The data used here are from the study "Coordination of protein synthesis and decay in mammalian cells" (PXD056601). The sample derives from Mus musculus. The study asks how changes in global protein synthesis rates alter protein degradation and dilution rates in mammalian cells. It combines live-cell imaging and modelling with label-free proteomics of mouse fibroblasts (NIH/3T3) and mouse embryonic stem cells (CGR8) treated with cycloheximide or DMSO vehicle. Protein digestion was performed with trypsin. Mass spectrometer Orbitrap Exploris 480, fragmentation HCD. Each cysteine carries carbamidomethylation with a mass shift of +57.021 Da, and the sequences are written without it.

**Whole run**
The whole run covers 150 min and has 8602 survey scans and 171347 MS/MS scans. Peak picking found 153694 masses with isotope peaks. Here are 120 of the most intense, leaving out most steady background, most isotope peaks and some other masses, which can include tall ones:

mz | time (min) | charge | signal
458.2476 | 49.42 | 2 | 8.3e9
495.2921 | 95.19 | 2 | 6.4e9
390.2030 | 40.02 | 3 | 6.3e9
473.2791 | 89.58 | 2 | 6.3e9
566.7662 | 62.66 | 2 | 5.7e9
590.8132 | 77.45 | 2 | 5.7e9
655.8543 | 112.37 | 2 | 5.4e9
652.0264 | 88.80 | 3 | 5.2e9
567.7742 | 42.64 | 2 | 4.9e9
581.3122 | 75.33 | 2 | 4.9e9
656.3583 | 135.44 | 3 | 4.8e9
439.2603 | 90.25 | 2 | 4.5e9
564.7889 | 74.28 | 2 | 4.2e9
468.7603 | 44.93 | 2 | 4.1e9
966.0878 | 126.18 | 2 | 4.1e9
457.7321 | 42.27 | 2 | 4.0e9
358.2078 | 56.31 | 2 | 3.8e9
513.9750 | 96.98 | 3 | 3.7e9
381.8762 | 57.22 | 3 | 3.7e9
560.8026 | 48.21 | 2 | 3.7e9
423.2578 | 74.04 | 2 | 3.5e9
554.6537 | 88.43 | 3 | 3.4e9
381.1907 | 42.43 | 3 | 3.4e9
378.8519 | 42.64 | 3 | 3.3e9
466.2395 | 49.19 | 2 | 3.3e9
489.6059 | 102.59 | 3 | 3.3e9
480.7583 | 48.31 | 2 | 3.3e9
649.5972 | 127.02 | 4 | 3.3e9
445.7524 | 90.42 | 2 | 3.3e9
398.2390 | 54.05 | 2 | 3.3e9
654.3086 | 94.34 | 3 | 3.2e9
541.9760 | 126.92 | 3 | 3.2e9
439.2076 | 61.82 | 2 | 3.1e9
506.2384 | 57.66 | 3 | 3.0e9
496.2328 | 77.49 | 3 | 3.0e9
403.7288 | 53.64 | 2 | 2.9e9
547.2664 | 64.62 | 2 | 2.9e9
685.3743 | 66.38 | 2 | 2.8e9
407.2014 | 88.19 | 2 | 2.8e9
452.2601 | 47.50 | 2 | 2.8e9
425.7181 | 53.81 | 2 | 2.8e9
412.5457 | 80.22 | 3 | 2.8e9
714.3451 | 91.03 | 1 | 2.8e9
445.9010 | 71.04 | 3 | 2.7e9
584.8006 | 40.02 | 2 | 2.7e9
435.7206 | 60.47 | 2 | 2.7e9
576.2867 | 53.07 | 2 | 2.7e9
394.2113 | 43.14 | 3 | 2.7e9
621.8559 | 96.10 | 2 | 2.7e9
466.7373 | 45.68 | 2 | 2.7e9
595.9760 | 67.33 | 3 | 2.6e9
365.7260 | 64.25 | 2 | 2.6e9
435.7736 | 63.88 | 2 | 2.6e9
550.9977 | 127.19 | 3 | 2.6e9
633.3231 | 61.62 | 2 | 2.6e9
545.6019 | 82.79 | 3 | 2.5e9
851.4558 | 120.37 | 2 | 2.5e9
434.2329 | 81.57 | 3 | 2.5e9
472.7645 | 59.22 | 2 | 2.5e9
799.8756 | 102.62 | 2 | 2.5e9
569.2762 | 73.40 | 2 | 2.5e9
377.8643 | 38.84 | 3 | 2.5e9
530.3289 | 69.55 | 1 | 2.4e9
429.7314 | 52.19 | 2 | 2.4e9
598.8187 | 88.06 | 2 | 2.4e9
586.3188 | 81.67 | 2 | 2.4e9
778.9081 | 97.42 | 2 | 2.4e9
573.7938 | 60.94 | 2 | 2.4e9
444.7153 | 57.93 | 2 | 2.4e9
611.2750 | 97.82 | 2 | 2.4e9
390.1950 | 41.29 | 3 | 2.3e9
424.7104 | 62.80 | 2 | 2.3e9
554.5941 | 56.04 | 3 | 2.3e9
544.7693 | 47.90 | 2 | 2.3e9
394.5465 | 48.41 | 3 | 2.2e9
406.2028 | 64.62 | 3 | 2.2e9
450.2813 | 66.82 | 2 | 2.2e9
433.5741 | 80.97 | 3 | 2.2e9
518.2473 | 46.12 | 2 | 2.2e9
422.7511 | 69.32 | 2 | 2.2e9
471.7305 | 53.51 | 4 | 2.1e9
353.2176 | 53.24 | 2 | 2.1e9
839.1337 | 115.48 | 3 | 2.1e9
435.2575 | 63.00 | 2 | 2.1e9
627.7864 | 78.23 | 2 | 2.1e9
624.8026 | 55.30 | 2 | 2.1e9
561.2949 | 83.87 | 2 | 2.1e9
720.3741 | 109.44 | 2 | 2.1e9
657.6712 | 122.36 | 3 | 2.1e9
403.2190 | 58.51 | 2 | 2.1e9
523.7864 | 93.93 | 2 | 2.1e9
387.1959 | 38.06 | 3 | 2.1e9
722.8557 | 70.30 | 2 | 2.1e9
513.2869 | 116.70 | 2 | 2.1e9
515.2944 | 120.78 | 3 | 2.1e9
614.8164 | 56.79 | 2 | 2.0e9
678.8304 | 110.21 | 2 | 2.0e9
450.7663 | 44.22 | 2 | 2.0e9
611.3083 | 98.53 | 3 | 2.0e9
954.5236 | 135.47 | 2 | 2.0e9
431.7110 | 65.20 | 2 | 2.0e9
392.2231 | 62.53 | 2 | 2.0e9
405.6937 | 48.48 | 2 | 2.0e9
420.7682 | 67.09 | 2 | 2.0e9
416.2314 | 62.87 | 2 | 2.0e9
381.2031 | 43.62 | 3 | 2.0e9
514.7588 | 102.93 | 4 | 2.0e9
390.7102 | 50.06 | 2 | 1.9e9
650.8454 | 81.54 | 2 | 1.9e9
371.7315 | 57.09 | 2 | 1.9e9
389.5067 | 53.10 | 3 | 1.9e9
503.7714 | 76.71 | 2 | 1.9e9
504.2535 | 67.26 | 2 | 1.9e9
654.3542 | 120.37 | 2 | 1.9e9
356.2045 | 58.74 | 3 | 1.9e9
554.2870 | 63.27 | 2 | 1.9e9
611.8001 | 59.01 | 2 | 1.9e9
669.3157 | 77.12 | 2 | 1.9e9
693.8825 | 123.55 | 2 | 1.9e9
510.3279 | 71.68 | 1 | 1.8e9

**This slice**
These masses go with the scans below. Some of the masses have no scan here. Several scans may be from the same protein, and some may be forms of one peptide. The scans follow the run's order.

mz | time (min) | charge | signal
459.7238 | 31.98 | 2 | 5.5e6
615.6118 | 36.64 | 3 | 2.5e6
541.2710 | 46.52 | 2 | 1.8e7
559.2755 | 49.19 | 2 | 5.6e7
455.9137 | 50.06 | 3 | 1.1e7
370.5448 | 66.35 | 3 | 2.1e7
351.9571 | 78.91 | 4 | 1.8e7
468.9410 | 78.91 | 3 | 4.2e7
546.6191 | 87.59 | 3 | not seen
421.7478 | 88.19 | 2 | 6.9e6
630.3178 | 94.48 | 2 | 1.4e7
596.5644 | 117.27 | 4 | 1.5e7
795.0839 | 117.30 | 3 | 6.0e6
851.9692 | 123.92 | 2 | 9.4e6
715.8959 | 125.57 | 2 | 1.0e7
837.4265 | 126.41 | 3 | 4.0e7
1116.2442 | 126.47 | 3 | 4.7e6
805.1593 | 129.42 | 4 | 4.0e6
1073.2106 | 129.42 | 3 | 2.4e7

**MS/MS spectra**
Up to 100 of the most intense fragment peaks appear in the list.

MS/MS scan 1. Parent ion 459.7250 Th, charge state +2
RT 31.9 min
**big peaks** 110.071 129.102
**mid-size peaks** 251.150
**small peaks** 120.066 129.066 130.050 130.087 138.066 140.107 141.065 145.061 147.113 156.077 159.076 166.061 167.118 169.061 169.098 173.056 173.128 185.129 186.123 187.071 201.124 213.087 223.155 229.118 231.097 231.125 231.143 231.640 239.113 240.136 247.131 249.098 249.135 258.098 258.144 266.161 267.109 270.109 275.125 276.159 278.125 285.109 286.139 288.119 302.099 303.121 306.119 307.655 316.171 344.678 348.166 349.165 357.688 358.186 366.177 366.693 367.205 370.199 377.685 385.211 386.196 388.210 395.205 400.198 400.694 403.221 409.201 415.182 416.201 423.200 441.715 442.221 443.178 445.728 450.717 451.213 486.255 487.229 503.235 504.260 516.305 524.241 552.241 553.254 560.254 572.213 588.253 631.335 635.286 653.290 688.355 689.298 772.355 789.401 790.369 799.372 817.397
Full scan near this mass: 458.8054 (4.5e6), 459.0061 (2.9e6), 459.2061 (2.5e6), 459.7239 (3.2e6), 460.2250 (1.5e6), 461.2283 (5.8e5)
Fragment annotation: [(147.113, "y1"), (276.159, "y2"), (789.401, "y6"), (395.205, "y6(2+)"), (258.144, "b2"), (386.196, "b3"), (772.355, "b6"), (129.102, "y1-18"), (130.087, "y1-17"), (240.136, "b2-18"), (450.717, "precursor-18(2+)"), (451.213, "precursor-17(2+)")]
Candidate sequences:
#1 EKQEQEK - tentative
Protein: MAP7 domain-containing protein 2 (Map7d2, A2AG50) (or a close relative), if the peptide is right

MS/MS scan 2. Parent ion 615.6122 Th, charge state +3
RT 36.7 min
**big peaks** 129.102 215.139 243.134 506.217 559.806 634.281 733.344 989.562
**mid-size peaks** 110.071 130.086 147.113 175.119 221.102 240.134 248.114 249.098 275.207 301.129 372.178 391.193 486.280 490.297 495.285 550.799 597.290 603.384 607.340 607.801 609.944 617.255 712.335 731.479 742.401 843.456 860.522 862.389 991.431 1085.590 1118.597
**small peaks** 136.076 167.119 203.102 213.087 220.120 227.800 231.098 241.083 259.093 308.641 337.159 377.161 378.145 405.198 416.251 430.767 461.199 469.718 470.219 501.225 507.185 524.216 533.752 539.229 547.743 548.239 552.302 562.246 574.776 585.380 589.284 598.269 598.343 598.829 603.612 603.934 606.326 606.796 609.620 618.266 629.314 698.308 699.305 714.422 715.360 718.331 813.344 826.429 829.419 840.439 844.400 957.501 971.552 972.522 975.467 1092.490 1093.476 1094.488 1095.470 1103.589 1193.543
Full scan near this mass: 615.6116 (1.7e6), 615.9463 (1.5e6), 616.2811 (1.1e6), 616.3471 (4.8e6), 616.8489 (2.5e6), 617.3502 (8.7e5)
Fragment annotation: [(175.119, "y1"), (391.193, "y3"), (506.217, "y4"), (634.281, "y5"), (733.344, "y6"), (862.389, "y7"), (991.431, "y8"), (1092.490, "y9"), (1193.543, "y10"), (524.216, "b4"), (617.255, "y5-17"), (308.641, "y5-18(2+)"), (248.114, "b2-18"), (249.098, "b2-17"), (377.161, "b3-18"), (378.145, "b3-17"), (507.185, "b4-17"), (1094.488, "b9-18"), (1095.470, "b9-17"), (547.743, "b9-18(2+)"), (548.239, "b9-17(2+)"), (609.620, "precursor-18(3+)"), (609.944, "precursor-17(3+)"), (110.071, "imm(H)")]
Candidate sequences:
#1 QHEEKTTEEVQDTDR - firm
Protein: Protein OS-9 (Os9, Q8K2C7)
Likely interfering peptide: LEEEKLSQKK, charge 2, m/z 616.35; its peaks: y1 147.113, b2 243.134, y2 275.207, b3 372.178, y4 490.297, y5 603.384, b5 629.314, y6 731.479, b6 742.401, y7 860.522, y8 989.562, b9 1085.590

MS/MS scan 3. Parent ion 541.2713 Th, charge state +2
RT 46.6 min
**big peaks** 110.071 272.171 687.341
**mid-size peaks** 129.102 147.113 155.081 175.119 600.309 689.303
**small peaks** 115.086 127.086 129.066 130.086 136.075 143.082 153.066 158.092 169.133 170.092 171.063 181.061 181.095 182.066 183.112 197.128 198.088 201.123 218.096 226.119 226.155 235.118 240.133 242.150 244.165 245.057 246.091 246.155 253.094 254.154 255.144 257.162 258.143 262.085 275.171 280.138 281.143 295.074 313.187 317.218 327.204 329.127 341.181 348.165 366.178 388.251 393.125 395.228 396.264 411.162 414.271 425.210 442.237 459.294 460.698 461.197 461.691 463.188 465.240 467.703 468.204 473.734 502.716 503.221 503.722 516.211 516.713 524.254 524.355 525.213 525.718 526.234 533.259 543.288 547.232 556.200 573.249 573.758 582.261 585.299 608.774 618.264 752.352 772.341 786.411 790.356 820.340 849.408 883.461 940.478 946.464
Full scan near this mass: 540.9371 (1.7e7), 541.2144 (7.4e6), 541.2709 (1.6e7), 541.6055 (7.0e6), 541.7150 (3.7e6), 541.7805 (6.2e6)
Fragment annotation: none
Candidate sequences: no confident match
Seems to contain ions of: NM[Oxidation]MAACDPR, charge 2, m/z 541.21; its peaks: y1 175.119, b2 262.085, y2 272.171, b3 393.125, y4 547.232, y5 618.264, y6 689.303, y7 820.340

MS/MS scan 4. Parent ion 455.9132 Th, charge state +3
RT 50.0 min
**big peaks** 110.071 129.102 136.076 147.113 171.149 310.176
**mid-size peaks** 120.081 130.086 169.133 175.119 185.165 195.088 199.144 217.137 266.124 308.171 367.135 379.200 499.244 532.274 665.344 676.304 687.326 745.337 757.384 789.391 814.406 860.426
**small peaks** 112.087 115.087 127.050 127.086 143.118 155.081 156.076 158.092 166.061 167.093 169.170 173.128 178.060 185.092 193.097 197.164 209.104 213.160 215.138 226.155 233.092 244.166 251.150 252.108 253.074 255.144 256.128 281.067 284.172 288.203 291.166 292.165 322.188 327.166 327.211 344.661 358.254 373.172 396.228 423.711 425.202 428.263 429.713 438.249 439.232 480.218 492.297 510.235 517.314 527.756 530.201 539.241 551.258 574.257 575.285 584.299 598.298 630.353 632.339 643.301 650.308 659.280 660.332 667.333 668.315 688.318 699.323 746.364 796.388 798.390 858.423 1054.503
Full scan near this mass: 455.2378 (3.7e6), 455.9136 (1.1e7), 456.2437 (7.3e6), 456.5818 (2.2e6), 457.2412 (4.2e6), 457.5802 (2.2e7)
Fragment annotation: [(147.113, "y1"), (310.176, "y2"), (425.202, "y3"), (539.241, "y4"), (676.304, "y5"), (789.391, "y6"), (860.426, "y7"), (499.244, "y8(2+)"), (1054.503, "y9"), (527.756, "y9(2+)"), (584.299, "y10(2+)"), (199.144, "b2"), (129.102, "y1-18"), (130.086, "y1-17"), (292.165, "y2-18"), (659.280, "y5-17"), (171.149, "a2"), (266.124, "int(GHA)"), (308.171, "int(IGH)"), (322.188, "int(HAI)"), (367.135, "int(HND)"), (480.218, "int(IHND)"), (530.201, "int(HNDY)"), (110.071, "imm(H)"), (136.076, "imm(Y)")]
Candidate sequences:
#1 VVIGHAIHNDYK - firm
Protein: Interferon-stimulated 20 kDa exonuclease-like 2 (Isg20l2, Q3U1G5)

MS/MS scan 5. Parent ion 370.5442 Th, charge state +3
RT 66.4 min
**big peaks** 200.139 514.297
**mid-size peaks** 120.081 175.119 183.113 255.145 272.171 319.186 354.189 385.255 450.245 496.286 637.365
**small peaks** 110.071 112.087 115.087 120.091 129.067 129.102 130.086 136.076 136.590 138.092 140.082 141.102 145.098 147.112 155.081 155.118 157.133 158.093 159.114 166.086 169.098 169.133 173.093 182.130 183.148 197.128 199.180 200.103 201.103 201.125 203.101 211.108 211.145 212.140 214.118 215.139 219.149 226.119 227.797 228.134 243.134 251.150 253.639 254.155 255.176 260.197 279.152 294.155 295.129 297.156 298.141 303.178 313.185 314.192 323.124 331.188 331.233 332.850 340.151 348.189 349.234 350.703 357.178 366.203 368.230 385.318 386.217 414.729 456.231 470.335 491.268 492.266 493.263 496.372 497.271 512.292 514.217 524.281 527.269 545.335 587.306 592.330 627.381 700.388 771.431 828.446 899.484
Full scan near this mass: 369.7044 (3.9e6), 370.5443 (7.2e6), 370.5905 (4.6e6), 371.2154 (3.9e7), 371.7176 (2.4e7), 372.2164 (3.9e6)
Fragment annotation: [(175.119, "y1"), (303.178, "y2"), (450.245, "y3"), (587.306, "y4"), (294.155, "y4(2+)"), (700.388, "y5"), (350.703, "y5(2+)"), (771.431, "y6"), (386.217, "y6(2+)"), (828.446, "y7"), (414.729, "y7(2+)"), (899.484, "y8"), (332.850, "y9(3+)"), (211.145, "b2"), (158.093, "y1-17"), (183.148, "a2"), (110.071, "imm(H)"), (112.087, "imm(R-17)"), (120.081, "imm(F)")]
Candidate sequences:
#1 LPAGAIHFQR - firm
Protein: Protein OS-9 (Os9, Q8K2C7)

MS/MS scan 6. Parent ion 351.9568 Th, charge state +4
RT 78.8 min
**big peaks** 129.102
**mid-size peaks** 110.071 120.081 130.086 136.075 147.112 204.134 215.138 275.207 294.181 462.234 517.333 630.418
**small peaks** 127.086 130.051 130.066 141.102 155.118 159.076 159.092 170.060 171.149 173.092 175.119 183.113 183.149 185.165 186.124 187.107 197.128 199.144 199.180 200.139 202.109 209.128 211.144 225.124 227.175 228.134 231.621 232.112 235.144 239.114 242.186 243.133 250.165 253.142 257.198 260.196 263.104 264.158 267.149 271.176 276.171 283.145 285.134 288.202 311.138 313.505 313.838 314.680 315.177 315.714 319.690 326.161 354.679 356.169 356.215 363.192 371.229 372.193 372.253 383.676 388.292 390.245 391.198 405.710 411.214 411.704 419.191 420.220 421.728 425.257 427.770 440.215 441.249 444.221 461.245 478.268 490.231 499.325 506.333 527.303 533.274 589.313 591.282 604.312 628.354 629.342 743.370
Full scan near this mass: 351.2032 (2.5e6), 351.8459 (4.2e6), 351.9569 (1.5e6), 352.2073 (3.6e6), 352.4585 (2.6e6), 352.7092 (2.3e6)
Fragment annotation: [(147.112, "y1"), (275.207, "y2"), (388.292, "y3"), (517.333, "y4"), (630.418, "y5"), (315.714, "y5(2+)"), (372.253, "y6(2+)"), (200.139, "b2"), (462.234, "b4"), (231.621, "b4(2+)"), (533.274, "b5"), (129.102, "y1-18"), (130.086, "y1-17"), (257.198, "y2-18"), (499.325, "y4-18"), (250.165, "y4-18(2+)"), (427.770, "y7-18(2+)"), (183.113, "b2-17"), (444.221, "b4-18"), (356.215, "int(ELL)"), (371.229, "int(EIK)"), (391.198, "int(KFD)"), (120.081, "imm(F)")]
Candidate sequences:
#1 AKFDAELLEIKK - firm
Protein: RWD domain-containing protein 1 (Rwdd1, Q9CQK7)

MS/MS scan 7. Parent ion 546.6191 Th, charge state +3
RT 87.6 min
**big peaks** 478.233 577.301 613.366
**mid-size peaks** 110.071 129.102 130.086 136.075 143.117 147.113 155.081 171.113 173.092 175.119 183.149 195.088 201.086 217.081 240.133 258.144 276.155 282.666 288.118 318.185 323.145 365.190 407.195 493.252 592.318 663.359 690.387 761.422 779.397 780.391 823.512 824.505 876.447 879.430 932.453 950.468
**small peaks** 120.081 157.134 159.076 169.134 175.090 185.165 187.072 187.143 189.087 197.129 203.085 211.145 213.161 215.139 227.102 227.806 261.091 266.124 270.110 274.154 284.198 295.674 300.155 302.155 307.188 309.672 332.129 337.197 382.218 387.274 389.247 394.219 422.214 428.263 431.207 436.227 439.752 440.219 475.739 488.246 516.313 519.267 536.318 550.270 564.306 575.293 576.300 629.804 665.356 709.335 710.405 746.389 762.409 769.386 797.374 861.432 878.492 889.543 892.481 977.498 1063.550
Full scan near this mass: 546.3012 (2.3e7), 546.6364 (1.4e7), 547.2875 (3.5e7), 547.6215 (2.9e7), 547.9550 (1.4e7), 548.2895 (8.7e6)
Fragment annotation: [(147.113, "y1"), (258.144, "y2"), (575.293, "y5"), (488.246, "y9(2+)"), (171.113, "b2"), (365.190, "b4"), (493.252, "b5"), (592.318, "b6"), (663.359, "b7"), (879.430, "b9"), (440.219, "b9(2+)"), (950.468, "b10"), (475.739, "b10(2+)"), (1063.550, "b11"), (129.102, "y1-18"), (130.086, "y1-17"), (240.133, "y2-18"), (746.389, "b8-18"), (861.432, "b9-18"), (431.207, "b9-18(2+)"), (932.453, "b10-18"), (143.117, "a2"), (337.197, "a4"), (270.110, "int(ATD-18)"), (284.198, "int(ALV)"), (288.118, "int(ATD)"), (300.155, "int(DAL)"), (323.145, "int(GHQ)"), (422.214, "int(GHQV)"), (436.227, "int(LGHQ)"), (110.071, "imm(H)")]
Candidate sequences:
#1 GLGHQVATDALVAM[Oxidation]E[Dehydrated]K - good
Protein: RNA-splicing ligase RtcB homolog (Rtcb, Q99LF4)

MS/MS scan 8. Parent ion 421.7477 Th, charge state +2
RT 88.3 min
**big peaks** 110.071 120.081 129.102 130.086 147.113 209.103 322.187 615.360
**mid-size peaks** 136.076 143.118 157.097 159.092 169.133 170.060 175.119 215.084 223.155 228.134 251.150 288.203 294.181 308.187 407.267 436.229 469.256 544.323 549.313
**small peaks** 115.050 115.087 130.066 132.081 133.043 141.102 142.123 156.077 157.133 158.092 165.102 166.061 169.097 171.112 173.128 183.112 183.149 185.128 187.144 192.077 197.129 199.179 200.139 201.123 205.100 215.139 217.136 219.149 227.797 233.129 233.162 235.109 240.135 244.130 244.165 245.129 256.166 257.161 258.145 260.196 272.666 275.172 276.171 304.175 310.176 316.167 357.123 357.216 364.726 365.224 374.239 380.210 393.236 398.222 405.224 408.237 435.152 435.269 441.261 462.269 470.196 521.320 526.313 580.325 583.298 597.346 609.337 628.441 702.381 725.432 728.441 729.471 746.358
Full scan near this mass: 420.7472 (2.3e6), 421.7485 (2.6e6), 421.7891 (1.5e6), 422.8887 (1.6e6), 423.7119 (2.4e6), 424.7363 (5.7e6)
Fragment annotation: [(147.113, "y1"), (294.181, "y2"), (407.267, "y3"), (544.323, "y4"), (272.666, "y4(2+)"), (615.360, "y5"), (308.187, "y5(2+)"), (728.441, "y6"), (364.726, "y6(2+)"), (393.236, "y7(2+)"), (115.050, "b2"), (228.134, "b3"), (436.229, "b5"), (549.313, "b6"), (129.102, "y1-18"), (130.086, "y1-17"), (276.171, "y2-18"), (526.313, "y4-18"), (200.139, "a3"), (408.237, "a5"), (521.320, "a6"), (322.187, "int(IAH)"), (435.269, "int(IAHL)"), (469.256, "int(AHLF)"), (110.071, "imm(H)"), (120.081, "imm(F)")]
Candidate sequences:
#1 GGIAHLFK - firm
Protein: Dihydrolipoyl dehydrogenase, mitochondrial (Dld, O08749)

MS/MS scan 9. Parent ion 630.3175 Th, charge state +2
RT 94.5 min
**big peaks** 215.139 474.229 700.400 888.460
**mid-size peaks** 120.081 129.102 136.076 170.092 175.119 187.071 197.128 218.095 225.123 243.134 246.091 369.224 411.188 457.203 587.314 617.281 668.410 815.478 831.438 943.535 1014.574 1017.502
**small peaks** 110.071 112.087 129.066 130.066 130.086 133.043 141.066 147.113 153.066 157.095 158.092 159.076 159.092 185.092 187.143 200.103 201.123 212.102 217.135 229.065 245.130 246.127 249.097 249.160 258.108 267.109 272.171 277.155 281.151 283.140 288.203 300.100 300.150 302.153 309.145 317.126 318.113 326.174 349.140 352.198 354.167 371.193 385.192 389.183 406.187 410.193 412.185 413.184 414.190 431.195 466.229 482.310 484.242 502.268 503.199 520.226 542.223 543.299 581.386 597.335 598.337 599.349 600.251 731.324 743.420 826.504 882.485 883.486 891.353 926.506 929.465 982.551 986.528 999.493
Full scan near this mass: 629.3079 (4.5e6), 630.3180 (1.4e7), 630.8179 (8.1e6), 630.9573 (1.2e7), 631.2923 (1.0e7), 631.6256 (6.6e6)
Fragment annotation: [(175.119, "y1"), (474.229, "y4"), (587.314, "y5"), (700.400, "y6"), (831.438, "y7"), (888.460, "y8"), (1017.502, "y9"), (243.134, "b2"), (158.092, "y1-17"), (457.203, "y4-17"), (999.493, "y9-18"), (225.123, "b2-18"), (354.167, "b3-18"), (411.188, "b4-18"), (542.223, "b5-18"), (215.139, "a2"), (157.095, "int(PS-28)"), (159.076, "int(EG-28)"), (185.092, "int(PS)"), (187.071, "int(EG)"), (217.135, "int(ML-28)"), (245.130, "int(ML)"), (300.100, "int(EGM-18)"), (302.153, "int(GML)"), (318.113, "int(EGM)"), (431.195, "int(LEGM)"), (112.087, "imm(R-17)")]
Candidate sequences:
#1 ELEGMLLPSDR - firm
Protein: Protein OS-9 (Os9, Q8K2C7) (or a close relative)
Likely interfering peptide: NMAQFSVLPPR, charge 2, m/z 630.33; its peaks: b2 246.091, y2 272.171, b3 317.126, y3 369.224, y4 482.310, y6 668.410, y7 815.478, y8 943.535, y9 1014.574

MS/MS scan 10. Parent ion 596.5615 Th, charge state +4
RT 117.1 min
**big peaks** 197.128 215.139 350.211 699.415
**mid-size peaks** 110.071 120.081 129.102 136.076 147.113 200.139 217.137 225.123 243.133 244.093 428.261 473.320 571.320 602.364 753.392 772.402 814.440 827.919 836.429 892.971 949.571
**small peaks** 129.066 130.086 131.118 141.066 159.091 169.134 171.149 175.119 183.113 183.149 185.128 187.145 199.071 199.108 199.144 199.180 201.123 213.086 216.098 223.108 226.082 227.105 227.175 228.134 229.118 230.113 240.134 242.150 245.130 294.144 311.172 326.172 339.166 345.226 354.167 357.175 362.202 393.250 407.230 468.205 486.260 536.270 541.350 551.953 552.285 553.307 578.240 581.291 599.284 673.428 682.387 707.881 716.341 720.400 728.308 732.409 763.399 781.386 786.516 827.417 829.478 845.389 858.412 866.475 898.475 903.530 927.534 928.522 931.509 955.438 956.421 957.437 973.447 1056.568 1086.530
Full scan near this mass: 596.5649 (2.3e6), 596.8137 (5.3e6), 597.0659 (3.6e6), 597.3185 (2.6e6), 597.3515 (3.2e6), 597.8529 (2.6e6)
Fragment annotation: [(147.113, "y1"), (473.320, "y4"), (602.364, "y5"), (699.415, "y6"), (350.211, "y6(2+)"), (814.440, "y7"), (927.534, "y8"), (1056.568, "y9"), (707.881, "y12(2+)"), (772.402, "y13(2+)"), (836.429, "y14(2+)"), (892.971, "y15(2+)"), (243.133, "b2"), (129.102, "y1-18"), (130.086, "y1-17"), (200.139, "y3-17(2+)"), (682.387, "y6-17"), (763.399, "y13-18(2+)"), (827.919, "y14-17(2+)"), (225.123, "b2-18"), (354.167, "b3-18"), (468.205, "b4-18"), (581.291, "b5-18"), (215.139, "a2"), (326.172, "int(LDP)"), (339.166, "int(LEN-18)"), (357.175, "int(LEN)"), (553.307, "int(PEGLR)")]
Candidate sequences:
#1 ELENIIQETEKELDPEGLRK - firm
Protein: Protein OS-9 (Os9, Q8K2C7)

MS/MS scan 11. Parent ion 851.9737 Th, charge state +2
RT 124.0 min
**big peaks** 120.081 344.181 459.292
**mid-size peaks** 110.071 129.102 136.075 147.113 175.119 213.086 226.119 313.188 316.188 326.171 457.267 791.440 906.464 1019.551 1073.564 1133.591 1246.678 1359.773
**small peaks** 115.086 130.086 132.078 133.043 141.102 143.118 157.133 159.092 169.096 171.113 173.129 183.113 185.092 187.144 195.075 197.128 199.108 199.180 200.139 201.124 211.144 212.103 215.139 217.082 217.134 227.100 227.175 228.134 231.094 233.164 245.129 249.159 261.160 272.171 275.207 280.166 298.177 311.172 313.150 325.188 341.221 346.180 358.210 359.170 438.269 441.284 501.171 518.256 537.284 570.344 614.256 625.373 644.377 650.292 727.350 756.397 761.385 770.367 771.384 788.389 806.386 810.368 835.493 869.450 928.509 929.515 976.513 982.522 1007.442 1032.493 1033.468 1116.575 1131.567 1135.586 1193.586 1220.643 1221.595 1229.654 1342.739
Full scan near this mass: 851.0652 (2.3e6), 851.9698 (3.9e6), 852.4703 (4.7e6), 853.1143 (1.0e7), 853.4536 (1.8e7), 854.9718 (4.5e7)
Fragment annotation: [(147.113, "y1"), (275.207, "y2"), (459.292, "y4"), (644.377, "y6"), (791.440, "y7"), (906.464, "y8"), (1019.551, "y9"), (1133.591, "y10"), (1246.678, "y11"), (1359.773, "y12"), (231.094, "b2"), (344.181, "b3"), (457.267, "b4"), (570.344, "b5"), (129.102, "y1-18"), (130.086, "y1-17"), (441.284, "y4-18"), (1229.654, "y11-17"), (1342.739, "y12-17"), (213.086, "b2-18"), (326.171, "b3-18"), (316.188, "a3"), (185.092, "int(PS)"), (187.144, "int(TI-28)"), (197.128, "int(TI-18)"), (199.180, "int(IL-28)"), (200.139, "int(LN-28)"), (215.139, "int(TI)"), (226.119, "int(QP)"), (227.175, "int(IL)"), (228.134, "int(LN)"), (313.150, "int(QPS)"), (313.188, "int(PSK)"), (120.081, "imm(F)")]
Candidate sequences:
#1 [Acetyl]-STILLNLDFGQPSKK - firm
Protein: Interferon-stimulated 20 kDa exonuclease-like 2 (Isg20l2, Q3U1G5)

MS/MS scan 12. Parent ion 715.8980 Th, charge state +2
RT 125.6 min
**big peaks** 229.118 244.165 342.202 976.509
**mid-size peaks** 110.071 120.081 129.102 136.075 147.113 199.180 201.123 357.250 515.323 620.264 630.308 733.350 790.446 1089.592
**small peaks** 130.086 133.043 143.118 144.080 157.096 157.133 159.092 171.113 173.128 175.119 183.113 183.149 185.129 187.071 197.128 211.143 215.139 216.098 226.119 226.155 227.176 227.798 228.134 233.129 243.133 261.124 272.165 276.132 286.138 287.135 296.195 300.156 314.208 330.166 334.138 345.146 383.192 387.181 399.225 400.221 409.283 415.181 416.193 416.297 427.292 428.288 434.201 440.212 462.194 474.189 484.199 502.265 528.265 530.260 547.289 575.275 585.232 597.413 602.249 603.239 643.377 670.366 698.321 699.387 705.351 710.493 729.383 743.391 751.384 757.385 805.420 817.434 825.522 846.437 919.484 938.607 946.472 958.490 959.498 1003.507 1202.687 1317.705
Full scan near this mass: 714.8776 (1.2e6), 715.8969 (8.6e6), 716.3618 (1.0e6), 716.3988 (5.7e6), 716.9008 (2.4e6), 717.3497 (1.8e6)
Fragment annotation: [(147.113, "y1"), (244.165, "y2"), (357.250, "y3"), (428.288, "y4"), (515.323, "y5"), (643.377, "y6"), (790.446, "y7"), (919.484, "y8"), (976.509, "y9"), (1089.592, "y10"), (1202.687, "y11"), (1317.705, "y12"), (229.118, "b2"), (342.202, "b3"), (1003.507, "b9"), (129.102, "y1-18"), (130.086, "y1-17"), (226.155, "y2-18"), (958.490, "y9-18"), (201.123, "a2"), (314.208, "a3"), (143.118, "int(LG-28)"), (157.133, "int(AL-28)"), (171.113, "int(LG)"), (183.149, "int(LP-28)"), (185.129, "int(AL)"), (187.071, "int(GE)"), (199.180, "int(LL-28)"), (211.143, "int(LP)"), (216.098, "int(QS)"), (227.176, "int(LL)"), (276.132, "int(FQ)"), (287.135, "int(QSA)"), (300.156, "int(LGE)"), (334.138, "int(GEF)"), (399.225, "int(DLLG)"), (400.221, "int(QSAL)"), (434.201, "int(FQSA)"), (462.194, "int(GEFQ)"), (120.081, "imm(F)")]
Candidate sequences:
#1 IDLLGEFQSALPK - firm
Protein: Interferon-stimulated 20 kDa exonuclease-like 2 (Isg20l2, Q3U1G5)

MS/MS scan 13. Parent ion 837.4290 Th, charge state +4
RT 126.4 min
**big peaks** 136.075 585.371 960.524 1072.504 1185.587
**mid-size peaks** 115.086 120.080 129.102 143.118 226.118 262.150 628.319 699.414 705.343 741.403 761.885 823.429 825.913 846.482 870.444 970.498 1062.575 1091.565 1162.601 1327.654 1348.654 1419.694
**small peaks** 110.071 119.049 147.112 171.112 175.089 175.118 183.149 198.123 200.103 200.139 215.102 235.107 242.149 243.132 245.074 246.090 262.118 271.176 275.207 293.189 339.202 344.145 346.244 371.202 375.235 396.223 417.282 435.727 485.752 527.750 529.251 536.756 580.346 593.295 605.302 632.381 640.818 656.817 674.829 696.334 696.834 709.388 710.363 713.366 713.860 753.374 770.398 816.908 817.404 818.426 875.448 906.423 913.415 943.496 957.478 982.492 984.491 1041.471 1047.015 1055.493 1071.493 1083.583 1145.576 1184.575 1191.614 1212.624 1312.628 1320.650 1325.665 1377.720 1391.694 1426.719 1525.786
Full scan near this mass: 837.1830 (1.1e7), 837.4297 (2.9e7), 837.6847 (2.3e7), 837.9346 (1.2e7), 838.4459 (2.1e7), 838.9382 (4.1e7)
Fragment annotation: [(147.112, "y1"), (275.207, "y2"), (346.244, "y3"), (417.282, "y4"), (580.346, "y5"), (709.388, "y6"), (823.429, "y7"), (970.498, "y8"), (485.752, "y8(2+)"), (1083.583, "y9"), (1212.624, "y10"), (1327.654, "y11"), (1426.719, "y12"), (713.860, "y12(2+)"), (1525.786, "y13"), (984.491, "y17(2+)"), (1419.694, "y26(2+)"), (171.112, "b2"), (396.223, "b4"), (129.102, "y1-18"), (705.343, "y12-17(2+)"), (875.448, "y15-18(2+)"), (143.118, "a2"), (242.149, "int(LGA)"), (271.176, "int(AAK)"), (339.202, "int(LPQ)"), (344.145, "int(VDE)"), (110.071, "imm(H)"), (120.080, "imm(F)"), (136.075, "imm(Y)")]
Candidate sequences:
#1 GLPQLGTLGAGNHYAEIQ[Deamidated]VVDEIFNEYAAKK - tentative
#2 GLPQLGTLGAGN[Deamidated]HYAEIQVVDEIFNEYAAKK - speculative
#3 GLPQLGTLGAGNHYAEIQVVDEIFNEYAAKK isolated at M+1 - speculative
Protein: RNA-splicing ligase RtcB homolog (Rtcb, Q99LF4)

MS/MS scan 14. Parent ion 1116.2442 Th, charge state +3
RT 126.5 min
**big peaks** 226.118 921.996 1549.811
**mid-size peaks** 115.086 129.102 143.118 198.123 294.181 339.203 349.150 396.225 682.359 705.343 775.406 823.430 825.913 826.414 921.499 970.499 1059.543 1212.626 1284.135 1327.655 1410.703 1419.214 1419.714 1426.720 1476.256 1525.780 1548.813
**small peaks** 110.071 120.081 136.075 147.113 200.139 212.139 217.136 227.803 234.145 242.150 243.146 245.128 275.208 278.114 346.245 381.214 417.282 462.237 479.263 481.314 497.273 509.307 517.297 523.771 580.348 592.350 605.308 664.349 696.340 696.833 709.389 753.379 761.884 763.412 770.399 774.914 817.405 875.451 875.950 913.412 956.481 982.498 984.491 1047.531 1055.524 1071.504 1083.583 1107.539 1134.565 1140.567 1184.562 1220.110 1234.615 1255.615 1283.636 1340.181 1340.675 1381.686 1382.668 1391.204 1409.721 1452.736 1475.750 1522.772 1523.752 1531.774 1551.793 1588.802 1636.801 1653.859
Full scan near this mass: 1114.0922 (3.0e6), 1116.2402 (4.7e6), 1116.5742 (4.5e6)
Fragment annotation: [(147.113, "y1"), (275.208, "y2"), (346.245, "y3"), (417.282, "y4"), (580.348, "y5"), (709.389, "y6"), (823.430, "y7"), (970.499, "y8"), (1083.583, "y9"), (1212.626, "y10"), (1327.655, "y11"), (1426.720, "y12"), (1525.780, "y13"), (984.491, "y17(2+)"), (1134.565, "y19(2+)"), (1220.110, "y21(2+)"), (1255.615, "y22(2+)"), (1284.135, "y23(2+)"), (1340.675, "y24(2+)"), (1391.204, "y25(2+)"), (1419.714, "y26(2+)"), (1476.256, "y27(2+)"), (1588.802, "y29(2+)"), (396.225, "b4"), (509.307, "b5"), (129.102, "y1-18"), (705.343, "y12-17(2+)"), (875.451, "y15-18(2+)"), (875.950, "y15-17(2+)"), (1382.668, "y25-17(2+)"), (1410.703, "y26-18(2+)"), (1531.774, "y28-17(2+)"), (1059.543, "b21-17(2+)"), (143.118, "a2"), (481.314, "a5"), (242.150, "int(LGA)"), (339.203, "int(LPQ)"), (497.273, "int(PQLGT)"), (110.071, "imm(H)"), (120.081, "imm(F)"), (136.075, "imm(Y)")]
Candidate sequences:
#1 GLPQLGTLGAGNHYAEIQ[Deamidated]VVDEIFNEYAAKK - speculative
#2 GLPQLGTLGAGN[Deamidated]HYAEIQVVDEIFNEYAAKK - speculative
#3 GLPQLGTLGAGNHYAEIQVVDEIFNEYAAKK isolated at M+1 - speculative
Protein: RNA-splicing ligase RtcB homolog (Rtcb, Q99LF4), if the peptide is right

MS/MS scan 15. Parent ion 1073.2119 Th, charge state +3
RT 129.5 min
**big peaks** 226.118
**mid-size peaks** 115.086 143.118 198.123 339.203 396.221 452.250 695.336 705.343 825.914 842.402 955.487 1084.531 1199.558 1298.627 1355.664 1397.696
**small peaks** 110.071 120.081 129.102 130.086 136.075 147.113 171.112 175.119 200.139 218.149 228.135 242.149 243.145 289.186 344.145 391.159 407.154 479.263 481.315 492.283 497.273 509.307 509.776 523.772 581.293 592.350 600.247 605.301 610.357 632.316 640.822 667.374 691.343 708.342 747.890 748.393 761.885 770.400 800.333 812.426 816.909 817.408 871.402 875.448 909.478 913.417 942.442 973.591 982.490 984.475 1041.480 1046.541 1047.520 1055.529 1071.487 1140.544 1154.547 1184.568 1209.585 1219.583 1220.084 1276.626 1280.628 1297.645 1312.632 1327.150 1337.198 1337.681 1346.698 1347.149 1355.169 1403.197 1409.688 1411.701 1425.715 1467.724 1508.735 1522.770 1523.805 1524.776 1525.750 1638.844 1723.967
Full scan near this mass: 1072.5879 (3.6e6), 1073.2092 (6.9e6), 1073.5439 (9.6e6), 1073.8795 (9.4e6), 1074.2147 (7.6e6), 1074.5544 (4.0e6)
Fragment annotation: [(147.113, "y1"), (218.149, "y2"), (289.186, "y3"), (452.250, "y4"), (581.293, "y5"), (695.336, "y6"), (842.402, "y7"), (955.487, "y8"), (1084.531, "y9"), (1199.558, "y10"), (1298.627, "y11"), (1397.696, "y12"), (1525.750, "y13"), (1638.844, "y14"), (1219.583, "y22(2+)"), (1355.169, "y25(2+)"), (1411.701, "y26(2+)"), (171.112, "b2"), (396.221, "b4"), (509.307, "b5"), (667.374, "b7"), (129.102, "y1-18"), (130.086, "y1-17"), (200.139, "y2-18"), (1508.735, "y13-17"), (1403.197, "y26-17(2+)"), (492.283, "b5-17"), (143.118, "a2"), (481.315, "a5"), (198.123, "int(PQ-28)"), (226.118, "int(PQ)"), (228.135, "int(QV)"), (242.149, "int(QL)"), (339.203, "int(LPQ)"), (344.145, "int(VDE)"), (391.159, "int(FNE)"), (407.154, "int(NEY)"), (497.273, "int(PQLGT)"), (610.357, "int(PQLGTL)"), (110.071, "imm(H)"), (120.081, "imm(F)"), (136.075, "imm(Y)"), (1220.084, "y22(2+) isotope"), (1355.664, "y25(2+) isotope")]
Candidate sequences:
#1 GLPQLGTLGAGNHYAEIQVVDEIFNEYAAK - firm
Protein: RNA-splicing ligase RtcB homolog (Rtcb, Q99LF4)

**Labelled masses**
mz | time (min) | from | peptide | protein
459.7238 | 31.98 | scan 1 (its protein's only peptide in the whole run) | EKQEQEK (uncertain) | Map7d2 (or a close relative), if the peptide is right (rests on one peptide)
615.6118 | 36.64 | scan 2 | QHEEKTTEEVQDTDR | Os9
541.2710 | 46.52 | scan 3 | no label | -
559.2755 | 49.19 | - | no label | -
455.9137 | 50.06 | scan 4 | VVIGHAIHNDYK | Isg20l2
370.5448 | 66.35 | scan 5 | LPAGAIHFQR | Os9
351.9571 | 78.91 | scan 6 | AKFDAELLEIKK | Rwdd1
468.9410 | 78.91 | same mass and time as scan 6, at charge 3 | AKFDAELLEIKK | Rwdd1
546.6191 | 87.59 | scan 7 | GLGHQVATDALVAM[Oxidation]E[Dehydrated]K | Rtcb
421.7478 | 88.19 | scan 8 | GGIAHLFK | Dld
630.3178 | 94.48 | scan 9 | ELEGMLLPSDR | Os9 (or a close relative)
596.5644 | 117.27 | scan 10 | ELENIIQETEKELDPEGLRK | Os9
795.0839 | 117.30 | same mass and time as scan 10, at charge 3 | ELENIIQETEKELDPEGLRK | Os9
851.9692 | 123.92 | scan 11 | [Acetyl]-STILLNLDFGQPSKK | Isg20l2
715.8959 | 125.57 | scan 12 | IDLLGEFQSALPK | Isg20l2
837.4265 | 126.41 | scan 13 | GLPQLGTLGAGNHYAEIQ[Deamidated]VVDEIFNEYAAKK (modification uncertain) | Rtcb
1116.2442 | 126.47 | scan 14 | GLPQLGTLGAGNHYAEIQ[Deamidated]VVDEIFNEYAAKK (only a guess) | Rtcb, if the peptide is right
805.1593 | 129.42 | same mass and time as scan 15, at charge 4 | GLPQLGTLGAGNHYAEIQVVDEIFNEYAAK | Rtcb
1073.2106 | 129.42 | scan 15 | GLPQLGTLGAGNHYAEIQVVDEIFNEYAAK | Rtcb

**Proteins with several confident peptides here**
- Scans 2, 5, 9 and 10: 4 peptides of Protein OS-9 (Os9, Q8K2C7). These scans cover residues 75-84, 267-281, 444-454 and 468-487 of its 672 residues. 1 of the peptides could also come from a close relative.
- Scans 4, 11 and 12: 3 peptides of Interferon-stimulated 20 kDa exonuclease-like 2 (Isg20l2, Q3U1G5). These scans cover residues 2-16, 116-128 and 273-284 of its 368 residues.
- Scans 7, 13 and 15: 3 peptides of RNA-splicing ligase RtcB homolog (Rtcb, Q99LF4). These scans cover residues 215-245 and 264-279 of its 505 residues. Scan 14 may belong here too.